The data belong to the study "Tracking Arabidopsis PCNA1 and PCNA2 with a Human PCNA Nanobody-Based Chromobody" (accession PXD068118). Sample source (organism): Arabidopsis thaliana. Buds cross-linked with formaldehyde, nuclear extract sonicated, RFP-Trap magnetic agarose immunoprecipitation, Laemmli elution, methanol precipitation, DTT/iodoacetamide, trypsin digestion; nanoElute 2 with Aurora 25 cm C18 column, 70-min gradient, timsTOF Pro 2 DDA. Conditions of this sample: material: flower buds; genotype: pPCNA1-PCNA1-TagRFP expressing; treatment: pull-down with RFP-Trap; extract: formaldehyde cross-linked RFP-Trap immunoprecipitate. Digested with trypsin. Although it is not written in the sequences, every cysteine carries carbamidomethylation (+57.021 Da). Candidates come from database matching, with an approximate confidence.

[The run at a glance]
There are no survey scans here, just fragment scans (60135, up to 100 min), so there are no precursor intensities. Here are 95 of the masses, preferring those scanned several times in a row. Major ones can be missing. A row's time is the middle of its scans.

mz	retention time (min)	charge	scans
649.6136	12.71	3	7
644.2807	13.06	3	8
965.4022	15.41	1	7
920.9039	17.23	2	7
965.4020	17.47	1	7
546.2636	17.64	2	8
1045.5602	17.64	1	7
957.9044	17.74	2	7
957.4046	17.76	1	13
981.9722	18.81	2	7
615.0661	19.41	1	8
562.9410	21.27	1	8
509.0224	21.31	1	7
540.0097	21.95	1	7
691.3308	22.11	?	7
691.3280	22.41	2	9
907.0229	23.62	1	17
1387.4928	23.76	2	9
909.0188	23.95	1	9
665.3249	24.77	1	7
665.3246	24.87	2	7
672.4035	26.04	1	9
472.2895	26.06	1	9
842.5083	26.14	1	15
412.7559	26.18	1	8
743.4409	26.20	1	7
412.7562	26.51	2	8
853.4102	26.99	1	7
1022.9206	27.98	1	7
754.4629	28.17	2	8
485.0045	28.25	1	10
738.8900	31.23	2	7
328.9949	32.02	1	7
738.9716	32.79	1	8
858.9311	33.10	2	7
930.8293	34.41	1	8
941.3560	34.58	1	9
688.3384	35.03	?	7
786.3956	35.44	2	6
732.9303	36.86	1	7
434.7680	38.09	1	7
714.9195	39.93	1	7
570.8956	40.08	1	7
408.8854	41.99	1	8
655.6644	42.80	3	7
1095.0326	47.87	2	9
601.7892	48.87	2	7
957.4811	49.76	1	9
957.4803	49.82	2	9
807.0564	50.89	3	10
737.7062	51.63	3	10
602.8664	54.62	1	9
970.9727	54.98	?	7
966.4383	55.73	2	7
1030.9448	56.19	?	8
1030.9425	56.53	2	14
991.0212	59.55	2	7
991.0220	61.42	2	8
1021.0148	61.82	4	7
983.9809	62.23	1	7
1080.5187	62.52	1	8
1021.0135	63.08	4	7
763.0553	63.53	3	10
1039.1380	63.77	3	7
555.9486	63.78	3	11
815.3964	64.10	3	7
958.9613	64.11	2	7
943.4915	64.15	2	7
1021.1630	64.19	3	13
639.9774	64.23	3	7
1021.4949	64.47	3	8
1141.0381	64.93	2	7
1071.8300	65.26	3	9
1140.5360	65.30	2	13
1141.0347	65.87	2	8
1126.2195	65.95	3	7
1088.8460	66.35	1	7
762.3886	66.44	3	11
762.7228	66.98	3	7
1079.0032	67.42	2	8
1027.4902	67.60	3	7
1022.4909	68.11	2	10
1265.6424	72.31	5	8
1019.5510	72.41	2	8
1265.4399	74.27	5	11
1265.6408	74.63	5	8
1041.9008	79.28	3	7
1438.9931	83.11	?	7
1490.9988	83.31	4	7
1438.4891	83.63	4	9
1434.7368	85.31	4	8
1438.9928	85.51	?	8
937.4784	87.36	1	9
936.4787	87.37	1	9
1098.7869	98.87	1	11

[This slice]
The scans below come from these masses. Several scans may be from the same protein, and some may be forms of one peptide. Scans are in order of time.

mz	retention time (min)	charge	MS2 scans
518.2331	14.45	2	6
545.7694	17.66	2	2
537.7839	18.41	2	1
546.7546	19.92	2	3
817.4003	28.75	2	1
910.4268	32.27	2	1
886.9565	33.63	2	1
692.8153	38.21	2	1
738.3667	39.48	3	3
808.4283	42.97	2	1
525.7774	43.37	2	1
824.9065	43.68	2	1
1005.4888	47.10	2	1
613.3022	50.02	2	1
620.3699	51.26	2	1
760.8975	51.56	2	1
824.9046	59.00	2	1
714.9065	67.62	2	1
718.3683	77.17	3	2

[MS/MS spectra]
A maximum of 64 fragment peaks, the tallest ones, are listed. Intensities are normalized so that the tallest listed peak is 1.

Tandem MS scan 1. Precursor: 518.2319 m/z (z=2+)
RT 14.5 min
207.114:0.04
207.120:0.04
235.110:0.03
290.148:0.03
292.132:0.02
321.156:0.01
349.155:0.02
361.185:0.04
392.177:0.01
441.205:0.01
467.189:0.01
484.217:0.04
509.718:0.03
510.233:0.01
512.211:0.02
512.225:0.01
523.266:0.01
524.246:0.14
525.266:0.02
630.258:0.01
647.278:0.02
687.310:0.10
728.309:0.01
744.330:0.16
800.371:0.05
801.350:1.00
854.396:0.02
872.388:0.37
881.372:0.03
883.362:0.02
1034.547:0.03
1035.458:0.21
Sequence: YAGPHSQ(+0.98)M(+15.99)K - 70%
Source protein: Chromo domain-containing protein LHP1 (LHP1, Q946J8), if the peptide is right
Interpreted peaks:
mz,ion
647.28,y5+
744.33,y6+
801.35,y7+
872.39,y8+
235.11,b2+
292.13,b3+
630.26,y5-NH3+
392.18,y7-H2O++
207.11,a2+
509.72,parent-NH3++

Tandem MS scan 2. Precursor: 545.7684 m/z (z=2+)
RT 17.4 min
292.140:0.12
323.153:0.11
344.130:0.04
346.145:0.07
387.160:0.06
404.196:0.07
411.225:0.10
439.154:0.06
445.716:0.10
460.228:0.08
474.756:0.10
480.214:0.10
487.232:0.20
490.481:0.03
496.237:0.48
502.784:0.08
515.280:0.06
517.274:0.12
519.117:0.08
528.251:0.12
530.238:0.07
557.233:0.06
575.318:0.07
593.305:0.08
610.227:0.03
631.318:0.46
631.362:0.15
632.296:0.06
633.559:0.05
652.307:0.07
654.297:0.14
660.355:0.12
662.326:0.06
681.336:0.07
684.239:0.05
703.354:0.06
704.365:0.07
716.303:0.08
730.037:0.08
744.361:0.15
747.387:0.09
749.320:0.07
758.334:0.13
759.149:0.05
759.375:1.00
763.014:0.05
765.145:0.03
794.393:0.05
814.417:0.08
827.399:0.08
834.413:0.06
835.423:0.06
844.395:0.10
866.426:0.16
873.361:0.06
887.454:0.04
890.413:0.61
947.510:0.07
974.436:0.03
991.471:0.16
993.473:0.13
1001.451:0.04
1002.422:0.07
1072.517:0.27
Sequence: VTMQNLNDR - 99%
Source protein: Keratin, type I cytoskeletal 10 (KRT10, P13645, Homo sapiens) (or a close relative), a common contaminant
Interpreted peaks:
mz,ion
404.20,y3+
517.27,y4+
631.32,y5+
759.38,y6+
890.41,y7+
445.72,y7++
991.47,y8+
496.24,y8++
460.23,b4+
387.16,y3-NH3+
974.44,y8-NH3+
487.23,y8-H2O++
557.23,b5-NH3+

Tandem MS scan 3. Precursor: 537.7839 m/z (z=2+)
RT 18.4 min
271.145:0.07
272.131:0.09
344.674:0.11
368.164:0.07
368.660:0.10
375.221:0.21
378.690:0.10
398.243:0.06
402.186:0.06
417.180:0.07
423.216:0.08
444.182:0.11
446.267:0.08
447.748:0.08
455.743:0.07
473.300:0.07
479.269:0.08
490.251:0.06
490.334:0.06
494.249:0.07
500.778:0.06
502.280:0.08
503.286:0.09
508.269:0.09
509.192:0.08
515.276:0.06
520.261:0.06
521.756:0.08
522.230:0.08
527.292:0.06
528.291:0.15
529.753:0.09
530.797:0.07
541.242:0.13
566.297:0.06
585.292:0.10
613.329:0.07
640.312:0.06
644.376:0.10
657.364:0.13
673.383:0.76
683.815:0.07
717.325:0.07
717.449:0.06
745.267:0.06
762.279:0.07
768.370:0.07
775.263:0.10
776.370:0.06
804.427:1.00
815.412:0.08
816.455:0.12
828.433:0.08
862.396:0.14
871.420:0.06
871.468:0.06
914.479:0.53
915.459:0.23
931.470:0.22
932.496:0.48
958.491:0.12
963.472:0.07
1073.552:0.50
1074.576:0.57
Sequence: AAQMGQIVEK - 90%
Source protein: Double-stranded DNA-binding family protein (PDCD5, F4I354)
Interpreted peaks:
mz,ion
375.22,y3+
673.38,y6+
804.43,y7+
932.50,y8+
271.15,b3+
402.19,b4+
914.48,y8-H2O+
915.46,y8-NH3+
398.24,int(GQIV)

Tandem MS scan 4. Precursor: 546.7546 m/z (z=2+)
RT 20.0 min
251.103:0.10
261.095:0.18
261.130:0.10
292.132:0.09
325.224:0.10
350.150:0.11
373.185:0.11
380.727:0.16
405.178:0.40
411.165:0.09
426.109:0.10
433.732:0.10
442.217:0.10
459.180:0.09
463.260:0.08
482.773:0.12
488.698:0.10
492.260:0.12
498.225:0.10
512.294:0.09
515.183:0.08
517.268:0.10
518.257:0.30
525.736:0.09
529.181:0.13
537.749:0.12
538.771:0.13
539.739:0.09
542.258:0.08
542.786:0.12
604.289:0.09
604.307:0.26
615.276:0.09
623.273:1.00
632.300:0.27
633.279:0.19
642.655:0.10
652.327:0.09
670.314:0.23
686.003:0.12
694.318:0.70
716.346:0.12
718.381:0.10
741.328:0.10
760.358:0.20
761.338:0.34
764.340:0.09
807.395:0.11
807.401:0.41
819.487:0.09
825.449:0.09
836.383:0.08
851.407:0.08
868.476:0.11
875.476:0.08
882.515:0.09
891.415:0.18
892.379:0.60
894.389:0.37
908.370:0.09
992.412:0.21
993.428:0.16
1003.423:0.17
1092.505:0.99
Relative to scan 2, the neutral mass is about 1.97 Da heavier. Shifted by that mass: scan 2's y6+ to 761.34, y7+ to 892.38, y8+ to 993.43.
Sequence: VTMQ(+0.98)NLN(+0.98)DR - 85% or VTMQN(+0.98)LN(+0.98)DR - 10%
The site of the modification is ambiguous.
Source protein: Keratin, type I cytoskeletal 10 (KRT10, P13645, Homo sapiens) (or a close relative), a common contaminant
Interpreted peaks for the first candidate:
mz,ion
405.18,y3+
518.26,y4+
632.30,y5+
761.34,y6+
892.38,y7+
993.43,y8+
615.28,y5-NH3+
488.70,y8-NH3++
670.31,b6-H2O+
537.75,parent-H2O++
1092.51,parent+

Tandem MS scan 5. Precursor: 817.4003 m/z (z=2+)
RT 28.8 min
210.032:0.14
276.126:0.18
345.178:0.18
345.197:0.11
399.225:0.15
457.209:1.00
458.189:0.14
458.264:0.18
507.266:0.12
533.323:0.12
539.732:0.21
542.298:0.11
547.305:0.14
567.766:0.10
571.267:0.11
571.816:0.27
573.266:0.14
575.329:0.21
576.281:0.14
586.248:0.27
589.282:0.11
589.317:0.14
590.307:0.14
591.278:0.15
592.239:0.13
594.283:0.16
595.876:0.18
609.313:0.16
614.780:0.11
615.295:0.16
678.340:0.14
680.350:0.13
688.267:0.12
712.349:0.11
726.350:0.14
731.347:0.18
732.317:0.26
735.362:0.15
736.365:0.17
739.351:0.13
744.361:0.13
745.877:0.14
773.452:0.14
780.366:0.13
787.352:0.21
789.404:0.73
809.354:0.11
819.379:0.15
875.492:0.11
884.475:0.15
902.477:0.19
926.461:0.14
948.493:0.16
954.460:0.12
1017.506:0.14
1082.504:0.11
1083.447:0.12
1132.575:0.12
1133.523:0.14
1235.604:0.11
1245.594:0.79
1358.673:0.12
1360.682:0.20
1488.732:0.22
Sequence: SKELTTEIDNNIEQ - 99%
Source protein: Keratin, type I cytoskeletal 10 (KRT10, P13645, Homo sapiens) (or a close relative), a common contaminant
Interpreted peaks:
mz,ion
732.32,y6+
345.18,b3+
458.26,b4+
789.40,b7+
902.48,b8+
1017.51,b9+
1245.59,b11+
1358.67,b12+
744.36,b13++
884.48,b8-H2O+
614.78,b11-NH3++
735.36,b13-H2O++

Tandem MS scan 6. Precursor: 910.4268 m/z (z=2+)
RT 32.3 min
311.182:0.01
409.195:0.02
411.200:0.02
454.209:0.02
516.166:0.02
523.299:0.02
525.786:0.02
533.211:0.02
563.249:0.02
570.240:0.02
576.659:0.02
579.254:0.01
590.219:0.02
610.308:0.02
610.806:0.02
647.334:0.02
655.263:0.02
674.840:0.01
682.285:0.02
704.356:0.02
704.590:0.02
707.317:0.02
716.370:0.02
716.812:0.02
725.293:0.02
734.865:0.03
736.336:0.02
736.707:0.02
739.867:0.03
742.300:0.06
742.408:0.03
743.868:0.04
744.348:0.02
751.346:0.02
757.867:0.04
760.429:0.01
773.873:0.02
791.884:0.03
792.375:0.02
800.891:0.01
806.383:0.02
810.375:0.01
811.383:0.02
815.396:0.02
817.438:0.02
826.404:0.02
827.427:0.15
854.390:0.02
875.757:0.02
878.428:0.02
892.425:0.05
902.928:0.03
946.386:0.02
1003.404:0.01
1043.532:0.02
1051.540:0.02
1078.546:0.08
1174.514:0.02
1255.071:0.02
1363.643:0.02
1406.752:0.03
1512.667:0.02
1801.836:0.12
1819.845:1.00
Sequence: ISSSKGSLGGGFSSGGFSGGS - 90%
Source protein: Keratin, type I cytoskeletal 10 (KRT10, P13645, Homo sapiens) (or a close relative), a common contaminant
Interpreted peaks:
mz,ion
655.26,y8+
742.30,y9+
946.39,y11+
1003.40,y12+
810.38,y19++
647.33,b7+
760.43,b8+
817.44,b9+
1078.55,b12+
800.89,b18++
742.41,b8-H2O+
674.84,b16-H2O++
791.88,b18-H2O++
792.38,b18-NH3++
1819.85,parent+

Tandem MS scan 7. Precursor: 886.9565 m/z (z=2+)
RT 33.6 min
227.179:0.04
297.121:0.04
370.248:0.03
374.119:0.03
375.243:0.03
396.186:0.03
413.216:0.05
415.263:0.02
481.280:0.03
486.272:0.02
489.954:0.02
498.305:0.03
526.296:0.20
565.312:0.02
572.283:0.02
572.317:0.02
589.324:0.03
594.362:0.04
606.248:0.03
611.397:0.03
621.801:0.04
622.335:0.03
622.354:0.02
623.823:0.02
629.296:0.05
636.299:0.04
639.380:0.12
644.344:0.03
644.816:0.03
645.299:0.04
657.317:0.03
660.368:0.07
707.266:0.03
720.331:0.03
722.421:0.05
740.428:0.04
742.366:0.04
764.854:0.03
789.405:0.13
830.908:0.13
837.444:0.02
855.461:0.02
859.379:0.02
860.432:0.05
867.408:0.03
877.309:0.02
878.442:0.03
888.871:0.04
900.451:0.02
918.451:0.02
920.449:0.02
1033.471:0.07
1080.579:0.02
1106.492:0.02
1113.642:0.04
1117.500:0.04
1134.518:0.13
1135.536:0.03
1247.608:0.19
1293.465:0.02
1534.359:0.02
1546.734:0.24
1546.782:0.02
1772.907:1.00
Sequence: ILGGGQITDEEAQSLNK - 99%
Source protein: hypothetical protein (AT9943_LOCUS17971, A0A7G2FB81)
Interpreted peaks:
mz,ion
589.32,y5+
660.37,y6+
789.41,y7+
918.45,y8+
1033.47,y9+
1134.52,y10+
1247.61,y11+
1546.73,y15+
227.18,b2+
526.30,b6+
639.38,b7+
740.43,b8+
855.46,b9+
900.45,y8-H2O+
1117.50,y10-NH3+
764.85,y15-H2O++
622.35,b7-NH3+
722.42,b8-H2O+
837.44,b9-H2O+
498.31,a6+
878.44,parent-NH3++
1772.91,parent+
374.12,int(DEE)

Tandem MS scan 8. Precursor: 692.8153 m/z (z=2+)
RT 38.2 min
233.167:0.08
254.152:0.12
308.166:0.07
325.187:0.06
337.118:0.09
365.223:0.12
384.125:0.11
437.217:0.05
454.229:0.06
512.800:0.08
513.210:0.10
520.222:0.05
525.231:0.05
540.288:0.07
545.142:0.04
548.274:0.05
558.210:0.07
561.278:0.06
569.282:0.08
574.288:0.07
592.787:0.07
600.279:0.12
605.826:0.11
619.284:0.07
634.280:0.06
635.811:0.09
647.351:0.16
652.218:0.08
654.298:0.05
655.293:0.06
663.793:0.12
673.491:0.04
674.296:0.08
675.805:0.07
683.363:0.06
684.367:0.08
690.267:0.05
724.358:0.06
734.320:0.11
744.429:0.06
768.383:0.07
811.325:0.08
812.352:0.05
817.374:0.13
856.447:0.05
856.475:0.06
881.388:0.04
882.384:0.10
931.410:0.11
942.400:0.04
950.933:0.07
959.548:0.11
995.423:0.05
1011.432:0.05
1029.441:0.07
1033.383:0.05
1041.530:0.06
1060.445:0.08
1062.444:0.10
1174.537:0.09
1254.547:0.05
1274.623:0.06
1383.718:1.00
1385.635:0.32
Sequence: (+26.02)-NALENYAYNMR - 30%
Source protein: Heat shock 70 kDa protein 1 (HSP70-1, P22953) (or a close relative), if the peptide is right
Interpreted peaks:
mz,ion
654.30,y5+
817.37,y6+
931.41,y7+
1060.45,y8+
325.19,b3+
454.23,b4+
308.17,b3-NH3+
1062.44,b9-NH3+

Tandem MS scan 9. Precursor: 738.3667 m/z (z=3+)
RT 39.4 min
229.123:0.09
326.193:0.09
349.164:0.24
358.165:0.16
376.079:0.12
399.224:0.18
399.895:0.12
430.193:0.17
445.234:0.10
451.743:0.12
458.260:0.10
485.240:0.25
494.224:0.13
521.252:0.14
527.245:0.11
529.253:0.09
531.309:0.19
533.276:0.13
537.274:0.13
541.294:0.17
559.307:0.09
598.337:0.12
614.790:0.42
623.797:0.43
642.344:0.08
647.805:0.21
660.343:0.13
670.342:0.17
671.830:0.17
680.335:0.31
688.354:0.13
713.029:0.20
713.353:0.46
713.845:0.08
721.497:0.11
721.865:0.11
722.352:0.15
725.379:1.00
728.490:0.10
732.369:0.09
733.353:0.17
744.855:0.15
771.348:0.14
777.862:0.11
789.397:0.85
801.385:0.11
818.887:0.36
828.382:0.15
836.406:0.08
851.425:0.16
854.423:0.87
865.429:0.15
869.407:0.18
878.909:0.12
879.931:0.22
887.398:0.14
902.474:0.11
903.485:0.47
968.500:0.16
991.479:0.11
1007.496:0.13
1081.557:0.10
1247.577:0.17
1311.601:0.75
Relative to scan 5, the neutral mass is about 579.29 Da heavier. Recurring here: scan 5's b4+, b7+ and b8+. Shifted by that mass: scan 5's y6+ to 1311.60 (y11+ here).
Sequence: SKELTTEIDN(+0.98)NIEQISSYK - 85% or SKELTTEIDNN(+0.98)IEQISSYK - 10%
The site of the modification is ambiguous.
Source protein: Keratin, type I cytoskeletal 10 (KRT10, P13645, Homo sapiens) (or a close relative), a common contaminant
Interpreted peaks for the first candidate:
mz,ion
725.38,y6+
854.42,y7+
1081.56,y9+
1311.60,y11+
458.26,b4+
559.31,b5+
789.40,b7+
902.47,b8+
451.74,b8++
623.80,b11++
680.34,b12++
744.86,b13++
865.43,b15++
836.41,y7-H2O+
818.89,y14-H2O++
869.41,y15-H2O++
541.29,b5-H2O+
642.34,b6-H2O+
614.79,b11-H2O++
531.31,a5+
732.37,parent-H2O+++

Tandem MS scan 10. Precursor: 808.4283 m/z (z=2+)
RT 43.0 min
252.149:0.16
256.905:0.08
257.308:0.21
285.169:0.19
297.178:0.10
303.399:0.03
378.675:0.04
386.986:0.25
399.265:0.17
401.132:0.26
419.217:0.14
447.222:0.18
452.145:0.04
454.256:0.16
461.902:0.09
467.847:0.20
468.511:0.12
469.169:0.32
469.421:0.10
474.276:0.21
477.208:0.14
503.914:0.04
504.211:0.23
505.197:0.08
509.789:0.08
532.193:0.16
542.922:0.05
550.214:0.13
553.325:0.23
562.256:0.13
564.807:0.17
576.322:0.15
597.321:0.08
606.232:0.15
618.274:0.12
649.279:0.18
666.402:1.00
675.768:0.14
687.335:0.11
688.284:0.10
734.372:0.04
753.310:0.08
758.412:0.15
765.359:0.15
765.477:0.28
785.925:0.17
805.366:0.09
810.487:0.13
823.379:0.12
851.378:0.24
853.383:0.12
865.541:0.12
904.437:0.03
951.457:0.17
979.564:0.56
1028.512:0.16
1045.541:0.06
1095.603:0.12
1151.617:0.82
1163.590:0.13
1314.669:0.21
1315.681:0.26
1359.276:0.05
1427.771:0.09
Sequence: TSLYGDDVVIVAAHR - 99%
Source protein: 3-ketoacyl-CoA thiolase 2, peroxisomal (PED1, Q56WD9)
Interpreted peaks:
mz,ion
454.26,y4+
553.33,y5+
666.40,y6+
765.48,y7+
979.56,y9+
1151.62,y11+
576.32,y11++
1314.67,y12+
1427.77,y13+
851.38,b8+
447.22,b4-H2O+
1315.68,y12+ isotope

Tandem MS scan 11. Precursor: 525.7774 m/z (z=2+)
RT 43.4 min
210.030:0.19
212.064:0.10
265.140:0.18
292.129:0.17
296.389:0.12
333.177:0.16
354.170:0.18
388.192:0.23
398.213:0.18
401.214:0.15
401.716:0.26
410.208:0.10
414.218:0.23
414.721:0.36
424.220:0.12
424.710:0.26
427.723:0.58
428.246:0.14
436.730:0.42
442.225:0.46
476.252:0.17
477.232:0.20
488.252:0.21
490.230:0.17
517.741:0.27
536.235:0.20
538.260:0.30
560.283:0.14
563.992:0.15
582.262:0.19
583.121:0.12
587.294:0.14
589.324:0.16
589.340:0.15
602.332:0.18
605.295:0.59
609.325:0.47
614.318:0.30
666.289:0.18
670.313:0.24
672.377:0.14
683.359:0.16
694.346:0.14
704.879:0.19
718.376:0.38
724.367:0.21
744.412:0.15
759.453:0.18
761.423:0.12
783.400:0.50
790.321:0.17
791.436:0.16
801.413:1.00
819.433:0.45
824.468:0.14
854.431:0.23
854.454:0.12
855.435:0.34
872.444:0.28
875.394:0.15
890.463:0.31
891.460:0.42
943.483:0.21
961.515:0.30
Sequence: EAIQYITAAA - 99%
Source protein: ATP-citrate synthase alpha chain protein 1 (ACLA-1, Q9SGY2) (or a close relative)
Interpreted peaks:
mz,ion
333.18,y4+
609.33,y6+
442.23,b4+
605.30,b5+
718.38,b6+
819.43,b7+
890.46,b8+
961.52,b9+
428.25,y5-H2O+
424.22,b4-H2O+
801.41,b7-H2O+
872.44,b8-H2O+
943.48,b9-H2O+
791.44,a7+
476.25,int(AIQY)

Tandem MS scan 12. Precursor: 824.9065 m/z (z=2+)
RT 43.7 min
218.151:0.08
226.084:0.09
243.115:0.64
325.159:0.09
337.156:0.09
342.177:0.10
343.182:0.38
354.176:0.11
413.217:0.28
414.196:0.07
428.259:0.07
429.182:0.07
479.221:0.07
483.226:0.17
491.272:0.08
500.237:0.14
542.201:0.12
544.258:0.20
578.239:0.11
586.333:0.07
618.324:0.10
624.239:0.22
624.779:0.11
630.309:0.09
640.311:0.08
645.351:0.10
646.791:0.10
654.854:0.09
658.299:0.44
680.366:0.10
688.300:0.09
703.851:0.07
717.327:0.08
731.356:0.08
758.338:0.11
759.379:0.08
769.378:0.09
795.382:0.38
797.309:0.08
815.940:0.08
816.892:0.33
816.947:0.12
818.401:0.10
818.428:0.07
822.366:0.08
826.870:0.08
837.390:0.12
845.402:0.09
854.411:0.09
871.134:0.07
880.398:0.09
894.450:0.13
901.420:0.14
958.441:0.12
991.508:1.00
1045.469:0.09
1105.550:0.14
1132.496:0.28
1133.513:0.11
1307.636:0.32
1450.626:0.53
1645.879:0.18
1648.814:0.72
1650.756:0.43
Sequence: NQVAMNPVN(+0.98)TVFDAK - 95%
Source protein: Heat shock 70 kDa protein 1 (HSP70-1, P22953) (or a close relative)
Interpreted peaks:
mz,ion
218.15,y2+
680.37,y6+
795.38,y7+
894.45,y8+
991.51,y9+
1105.55,y10+
1307.64,y12+
703.85,y13++
342.18,b3+
413.22,b4+
544.26,b5+
658.30,b6+
854.41,b8+
759.38,y14-NH3++
226.08,b2-NH3+
837.39,b8-NH3+

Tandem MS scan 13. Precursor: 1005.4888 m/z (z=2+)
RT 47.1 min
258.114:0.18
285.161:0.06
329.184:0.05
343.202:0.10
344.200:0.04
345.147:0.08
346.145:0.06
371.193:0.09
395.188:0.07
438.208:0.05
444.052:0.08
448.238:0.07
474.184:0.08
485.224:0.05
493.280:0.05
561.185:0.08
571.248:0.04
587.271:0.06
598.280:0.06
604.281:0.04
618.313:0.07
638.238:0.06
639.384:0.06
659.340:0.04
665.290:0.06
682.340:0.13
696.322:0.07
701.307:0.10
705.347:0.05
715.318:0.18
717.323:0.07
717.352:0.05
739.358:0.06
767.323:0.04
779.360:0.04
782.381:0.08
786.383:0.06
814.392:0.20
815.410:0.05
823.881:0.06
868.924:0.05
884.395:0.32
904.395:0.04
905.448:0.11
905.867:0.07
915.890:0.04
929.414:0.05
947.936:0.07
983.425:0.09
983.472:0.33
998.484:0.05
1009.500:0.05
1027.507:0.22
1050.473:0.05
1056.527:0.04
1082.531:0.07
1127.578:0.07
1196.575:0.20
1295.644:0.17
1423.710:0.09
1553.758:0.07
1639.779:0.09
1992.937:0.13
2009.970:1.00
Sequence: AEGISEQVNVVSDAYEATK - 99%
Source protein: UDP-glucose 6-dehydrogenase 1 (UGD1, Q9FZE1)
Interpreted peaks:
mz,ion
448.24,y4+
682.34,y6+
884.40,y8+
983.47,y9+
1082.53,y10+
1196.58,y11+
1295.64,y12+
1423.71,y13+
1639.78,y15+
905.45,y17++
371.19,b4+
587.27,b6+
715.32,b7+
814.39,b8+
1027.51,b10+
779.36,y7-H2O+
1009.50,b10-H2O+
2009.97,parent+

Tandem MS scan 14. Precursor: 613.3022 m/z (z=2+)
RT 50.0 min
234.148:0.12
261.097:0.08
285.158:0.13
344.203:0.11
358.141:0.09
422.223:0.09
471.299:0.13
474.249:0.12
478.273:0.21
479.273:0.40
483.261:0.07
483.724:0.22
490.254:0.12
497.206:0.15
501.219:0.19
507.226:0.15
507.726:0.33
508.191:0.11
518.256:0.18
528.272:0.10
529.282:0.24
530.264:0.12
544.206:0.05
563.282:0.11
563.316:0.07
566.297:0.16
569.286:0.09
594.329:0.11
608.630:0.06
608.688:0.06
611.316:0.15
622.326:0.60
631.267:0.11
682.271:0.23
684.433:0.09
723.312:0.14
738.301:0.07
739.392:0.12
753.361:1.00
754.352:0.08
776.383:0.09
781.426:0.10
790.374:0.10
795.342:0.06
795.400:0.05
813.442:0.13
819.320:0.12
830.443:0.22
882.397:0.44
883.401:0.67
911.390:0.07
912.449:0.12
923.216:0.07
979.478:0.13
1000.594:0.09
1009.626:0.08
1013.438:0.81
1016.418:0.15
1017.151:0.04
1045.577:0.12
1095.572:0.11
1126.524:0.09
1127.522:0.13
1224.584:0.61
Sequence: VLMEMGSPFSK - 99%
Source protein: Glutamate--glyoxylate aminotransferase 1 (GGAT1, Q9LR30)
Interpreted peaks:
mz,ion
234.15,y2+
478.27,y4+
622.33,y6+
753.36,y7+
882.40,y8+
1013.44,y9+
507.23,y9++
1126.52,y10+
344.20,b3+
1127.52,y10+ isotope

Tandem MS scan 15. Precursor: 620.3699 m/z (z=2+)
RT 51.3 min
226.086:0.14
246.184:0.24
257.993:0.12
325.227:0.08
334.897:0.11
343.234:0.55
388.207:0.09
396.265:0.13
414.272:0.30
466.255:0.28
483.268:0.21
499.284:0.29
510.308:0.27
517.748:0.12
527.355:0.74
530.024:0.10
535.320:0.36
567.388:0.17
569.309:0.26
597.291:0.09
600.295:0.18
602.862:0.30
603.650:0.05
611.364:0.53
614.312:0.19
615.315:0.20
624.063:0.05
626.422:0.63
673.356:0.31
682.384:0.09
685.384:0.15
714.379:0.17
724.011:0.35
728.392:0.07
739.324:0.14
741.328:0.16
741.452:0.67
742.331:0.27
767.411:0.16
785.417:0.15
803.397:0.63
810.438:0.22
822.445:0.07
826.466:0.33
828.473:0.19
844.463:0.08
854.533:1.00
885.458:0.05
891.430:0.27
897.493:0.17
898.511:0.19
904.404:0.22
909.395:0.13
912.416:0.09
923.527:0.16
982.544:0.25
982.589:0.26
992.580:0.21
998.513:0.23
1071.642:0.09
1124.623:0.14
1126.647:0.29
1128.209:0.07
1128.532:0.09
Sequence: LGSQLDVLAPVK - 99%
Source protein: Large ribosomal subunit protein uL13z (RPL13AA, Q9SFU1) (or a close relative)
Interpreted peaks:
mz,ion
246.18,y2+
343.23,y3+
414.27,y4+
527.36,y5+
626.42,y6+
741.45,y7+
854.53,y8+
982.59,y9+
535.32,y10++
1126.65,y11+
499.28,b5+
614.31,b6+
826.47,b8+
897.49,b9+
597.29,b6-NH3+
611.36,parent-H2O++

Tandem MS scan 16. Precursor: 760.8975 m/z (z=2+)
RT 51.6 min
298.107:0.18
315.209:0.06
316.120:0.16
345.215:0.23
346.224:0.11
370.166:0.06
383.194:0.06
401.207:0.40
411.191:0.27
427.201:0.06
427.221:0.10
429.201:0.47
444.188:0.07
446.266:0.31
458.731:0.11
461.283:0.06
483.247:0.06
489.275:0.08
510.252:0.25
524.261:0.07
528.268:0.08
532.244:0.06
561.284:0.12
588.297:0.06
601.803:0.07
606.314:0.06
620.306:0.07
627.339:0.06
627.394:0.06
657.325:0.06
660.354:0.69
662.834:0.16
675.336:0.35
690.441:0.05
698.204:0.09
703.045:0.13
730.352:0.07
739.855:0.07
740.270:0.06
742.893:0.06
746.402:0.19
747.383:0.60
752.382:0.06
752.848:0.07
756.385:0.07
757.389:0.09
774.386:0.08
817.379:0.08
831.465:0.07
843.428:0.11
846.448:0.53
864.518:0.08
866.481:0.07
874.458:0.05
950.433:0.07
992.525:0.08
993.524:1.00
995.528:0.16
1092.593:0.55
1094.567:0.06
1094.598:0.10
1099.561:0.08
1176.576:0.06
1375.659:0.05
Sequence: EADIVFVSVN(+0.98)TPTK - 99%
Source protein: UDP-glucose 6-dehydrogenase 3 (UGD3, Q9LF33) (or a close relative)
Interpreted peaks:
mz,ion
345.22,y3+
446.27,y4+
561.28,y5+
660.35,y6+
747.38,y7+
846.45,y8+
993.52,y9+
1092.59,y10+
316.12,b3+
429.20,b4+
528.27,b5+
675.34,b6+
1176.58,b11+
730.35,y7-NH3+
298.11,b3-H2O+
411.19,b4-H2O+
510.25,b5-H2O+
657.33,b6-H2O+
756.39,b7-H2O+
843.43,b8-H2O+
752.38,parent-NH3++

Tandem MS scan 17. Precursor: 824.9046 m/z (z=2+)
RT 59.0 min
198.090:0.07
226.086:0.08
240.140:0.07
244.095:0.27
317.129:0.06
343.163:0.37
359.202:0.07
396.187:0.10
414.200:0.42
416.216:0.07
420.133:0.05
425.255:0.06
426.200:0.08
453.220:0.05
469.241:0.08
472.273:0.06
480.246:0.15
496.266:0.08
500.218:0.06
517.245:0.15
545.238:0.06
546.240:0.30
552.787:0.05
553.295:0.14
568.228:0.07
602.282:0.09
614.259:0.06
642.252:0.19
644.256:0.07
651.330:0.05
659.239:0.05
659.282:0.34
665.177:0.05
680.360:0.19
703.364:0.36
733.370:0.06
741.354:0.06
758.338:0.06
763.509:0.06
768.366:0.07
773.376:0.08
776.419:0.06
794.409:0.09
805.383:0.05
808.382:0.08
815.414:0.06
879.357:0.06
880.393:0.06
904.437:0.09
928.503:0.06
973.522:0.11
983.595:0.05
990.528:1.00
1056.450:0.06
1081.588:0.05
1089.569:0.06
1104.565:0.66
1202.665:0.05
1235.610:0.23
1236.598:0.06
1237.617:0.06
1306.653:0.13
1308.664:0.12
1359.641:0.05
Sequence: N(+0.98)QVAMNPVNTVFDAK - 70% or NQ(+0.98)VAMNPVNTVFDAK - 30%
The site of the modification is ambiguous.
Source protein: Heat shock 70 kDa protein 1 (HSP70-1, P22953) (or a close relative)
Interpreted peaks for the first candidate:
mz,ion
480.25,y4+
680.36,y6+
794.41,y7+
990.53,y9+
1104.57,y10+
552.79,y10++
1235.61,y11+
1306.65,y12+
703.36,y13++
244.10,b2+
343.16,b3+
414.20,b4+
545.24,b5+
659.28,b6+
226.09,b2-H2O+
396.19,b4-H2O+
642.25,b6-NH3+
517.25,a5+
317.13,int(AMN)

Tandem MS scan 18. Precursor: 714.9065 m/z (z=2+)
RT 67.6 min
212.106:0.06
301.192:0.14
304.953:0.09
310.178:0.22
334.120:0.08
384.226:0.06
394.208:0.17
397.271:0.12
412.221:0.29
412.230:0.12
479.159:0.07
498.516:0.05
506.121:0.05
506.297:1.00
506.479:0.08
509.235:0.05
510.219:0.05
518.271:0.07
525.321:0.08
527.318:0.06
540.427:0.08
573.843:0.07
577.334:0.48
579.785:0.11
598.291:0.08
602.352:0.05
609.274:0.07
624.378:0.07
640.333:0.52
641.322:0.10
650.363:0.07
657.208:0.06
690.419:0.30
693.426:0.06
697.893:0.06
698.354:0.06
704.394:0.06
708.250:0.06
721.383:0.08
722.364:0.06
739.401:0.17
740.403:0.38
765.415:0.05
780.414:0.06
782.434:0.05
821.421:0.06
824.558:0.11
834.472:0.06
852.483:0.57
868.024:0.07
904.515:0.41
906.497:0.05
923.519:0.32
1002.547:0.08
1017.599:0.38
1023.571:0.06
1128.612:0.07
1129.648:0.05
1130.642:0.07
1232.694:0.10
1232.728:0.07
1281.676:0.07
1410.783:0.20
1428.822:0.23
Sequence: (+26.02)-LGSQLDVLAPVKY - 60%
Source protein: Large ribosomal subunit protein uL13z (RPL13AA, Q9SFU1) (or a close relative), if the peptide is right
Interpreted peaks:
mz,ion
310.18,y2+
506.30,y4+
577.33,y5+
690.42,y6+
904.52,y8+
1017.60,y9+
1232.69,y11+
412.22,b4+
640.33,b6+
739.40,b7+
852.48,b8+
923.52,b9+
624.38,b12++
394.21,b4-H2O+
721.38,b7-H2O+
722.36,b7-NH3+
834.47,b8-H2O+
906.50,b9-NH3+
384.23,a4+

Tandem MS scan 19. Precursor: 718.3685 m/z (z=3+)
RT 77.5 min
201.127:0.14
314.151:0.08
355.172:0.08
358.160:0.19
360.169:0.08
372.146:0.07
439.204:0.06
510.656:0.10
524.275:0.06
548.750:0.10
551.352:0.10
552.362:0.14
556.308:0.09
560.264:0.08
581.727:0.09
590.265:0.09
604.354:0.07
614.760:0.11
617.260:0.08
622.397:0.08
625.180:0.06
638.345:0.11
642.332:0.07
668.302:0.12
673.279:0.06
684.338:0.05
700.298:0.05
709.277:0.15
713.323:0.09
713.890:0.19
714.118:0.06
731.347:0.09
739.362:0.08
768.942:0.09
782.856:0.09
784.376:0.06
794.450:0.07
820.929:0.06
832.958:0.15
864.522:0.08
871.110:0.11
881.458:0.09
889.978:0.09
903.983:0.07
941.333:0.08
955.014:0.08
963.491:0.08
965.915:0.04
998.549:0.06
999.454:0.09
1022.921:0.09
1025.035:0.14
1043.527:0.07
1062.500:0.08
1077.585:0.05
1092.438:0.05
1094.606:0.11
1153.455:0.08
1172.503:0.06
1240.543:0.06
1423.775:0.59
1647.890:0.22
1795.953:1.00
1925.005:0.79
Sequence: DLEMQIESLTEELAYLKK - 99%
Source protein: Keratin, type I cytoskeletal 10 (KRT10, P13645, Homo sapiens) (or a close relative), a common contaminant
Interpreted peaks:
mz,ion
551.35,y4+
622.40,y5+
864.52,y7+
1094.61,y9+
604.35,y10++
1423.78,y12+
768.94,y13++
832.96,y14++
1795.95,y15+
1925.01,y16+
358.16,b3+
617.26,b5+
1077.59,y9-NH3+
1647.89,y14-NH3+
889.98,y15-NH3++
713.32,b6-NH3+
201.13,a2+

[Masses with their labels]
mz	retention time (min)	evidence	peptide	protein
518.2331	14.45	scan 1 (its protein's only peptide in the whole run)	YAGPHSQ(+0.98)M(+15.99)K (uncertain)	LHP1, if the peptide is right (rests on one peptide)
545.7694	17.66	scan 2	VTMQNLNDR	KRT10 of Homo sapiens (or a close relative), a contaminant
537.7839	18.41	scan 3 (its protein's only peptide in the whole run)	AAQMGQIVEK	PDCD5 (rests on one peptide)
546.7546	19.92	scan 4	VTMQ(+0.98)NLN(+0.98)DR (site uncertain)	KRT10 of Homo sapiens (or a close relative), a contaminant
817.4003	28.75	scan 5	SKELTTEIDNNIEQ	KRT10 of Homo sapiens (or a close relative), a contaminant
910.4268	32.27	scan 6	ISSSKGSLGGGFSSGGFSGGS	KRT10 of Homo sapiens (or a close relative), a contaminant
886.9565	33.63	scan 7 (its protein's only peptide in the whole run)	ILGGGQITDEEAQSLNK	hypothetical protein (A0A7G2FB81) (rests on one peptide)
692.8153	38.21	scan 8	(+26.02)-NALENYAYNMR (only a guess)	HSP70-1 (or a close relative), if the peptide is right
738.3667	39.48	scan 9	SKELTTEIDN(+0.98)NIEQISSYK (site uncertain)	KRT10 of Homo sapiens (or a close relative), a contaminant
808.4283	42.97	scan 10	TSLYGDDVVIVAAHR	PED1
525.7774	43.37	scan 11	EAIQYITAAA	ACLA-1 (or a close relative)
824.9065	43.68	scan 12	NQVAMNPVN(+0.98)TVFDAK	HSP70-1 (or a close relative)
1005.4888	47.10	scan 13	AEGISEQVNVVSDAYEATK	UGD1
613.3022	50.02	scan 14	VLMEMGSPFSK	GGAT1
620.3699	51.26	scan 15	LGSQLDVLAPVK	RPL13AA (or a close relative)
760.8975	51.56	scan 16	EADIVFVSVN(+0.98)TPTK	UGD3 (or a close relative)
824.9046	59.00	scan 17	N(+0.98)QVAMNPVNTVFDAK (site uncertain)	HSP70-1 (or a close relative)
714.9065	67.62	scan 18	(+26.02)-LGSQLDVLAPVKY (uncertain)	RPL13AA (or a close relative), if the peptide is right
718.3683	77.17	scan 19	DLEMQIESLTEELAYLKK	KRT10 of Homo sapiens (or a close relative), a contaminant

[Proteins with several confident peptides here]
- Scans 2, 4, 5, 6, 9 and 19: 5 peptides of Keratin, type I cytoskeletal 10 (KRT10, P13645, Homo sapiens), a common contaminant. These scans cover residues 36-56, 148-156, 268-285 and 344-362 of its 584 residues.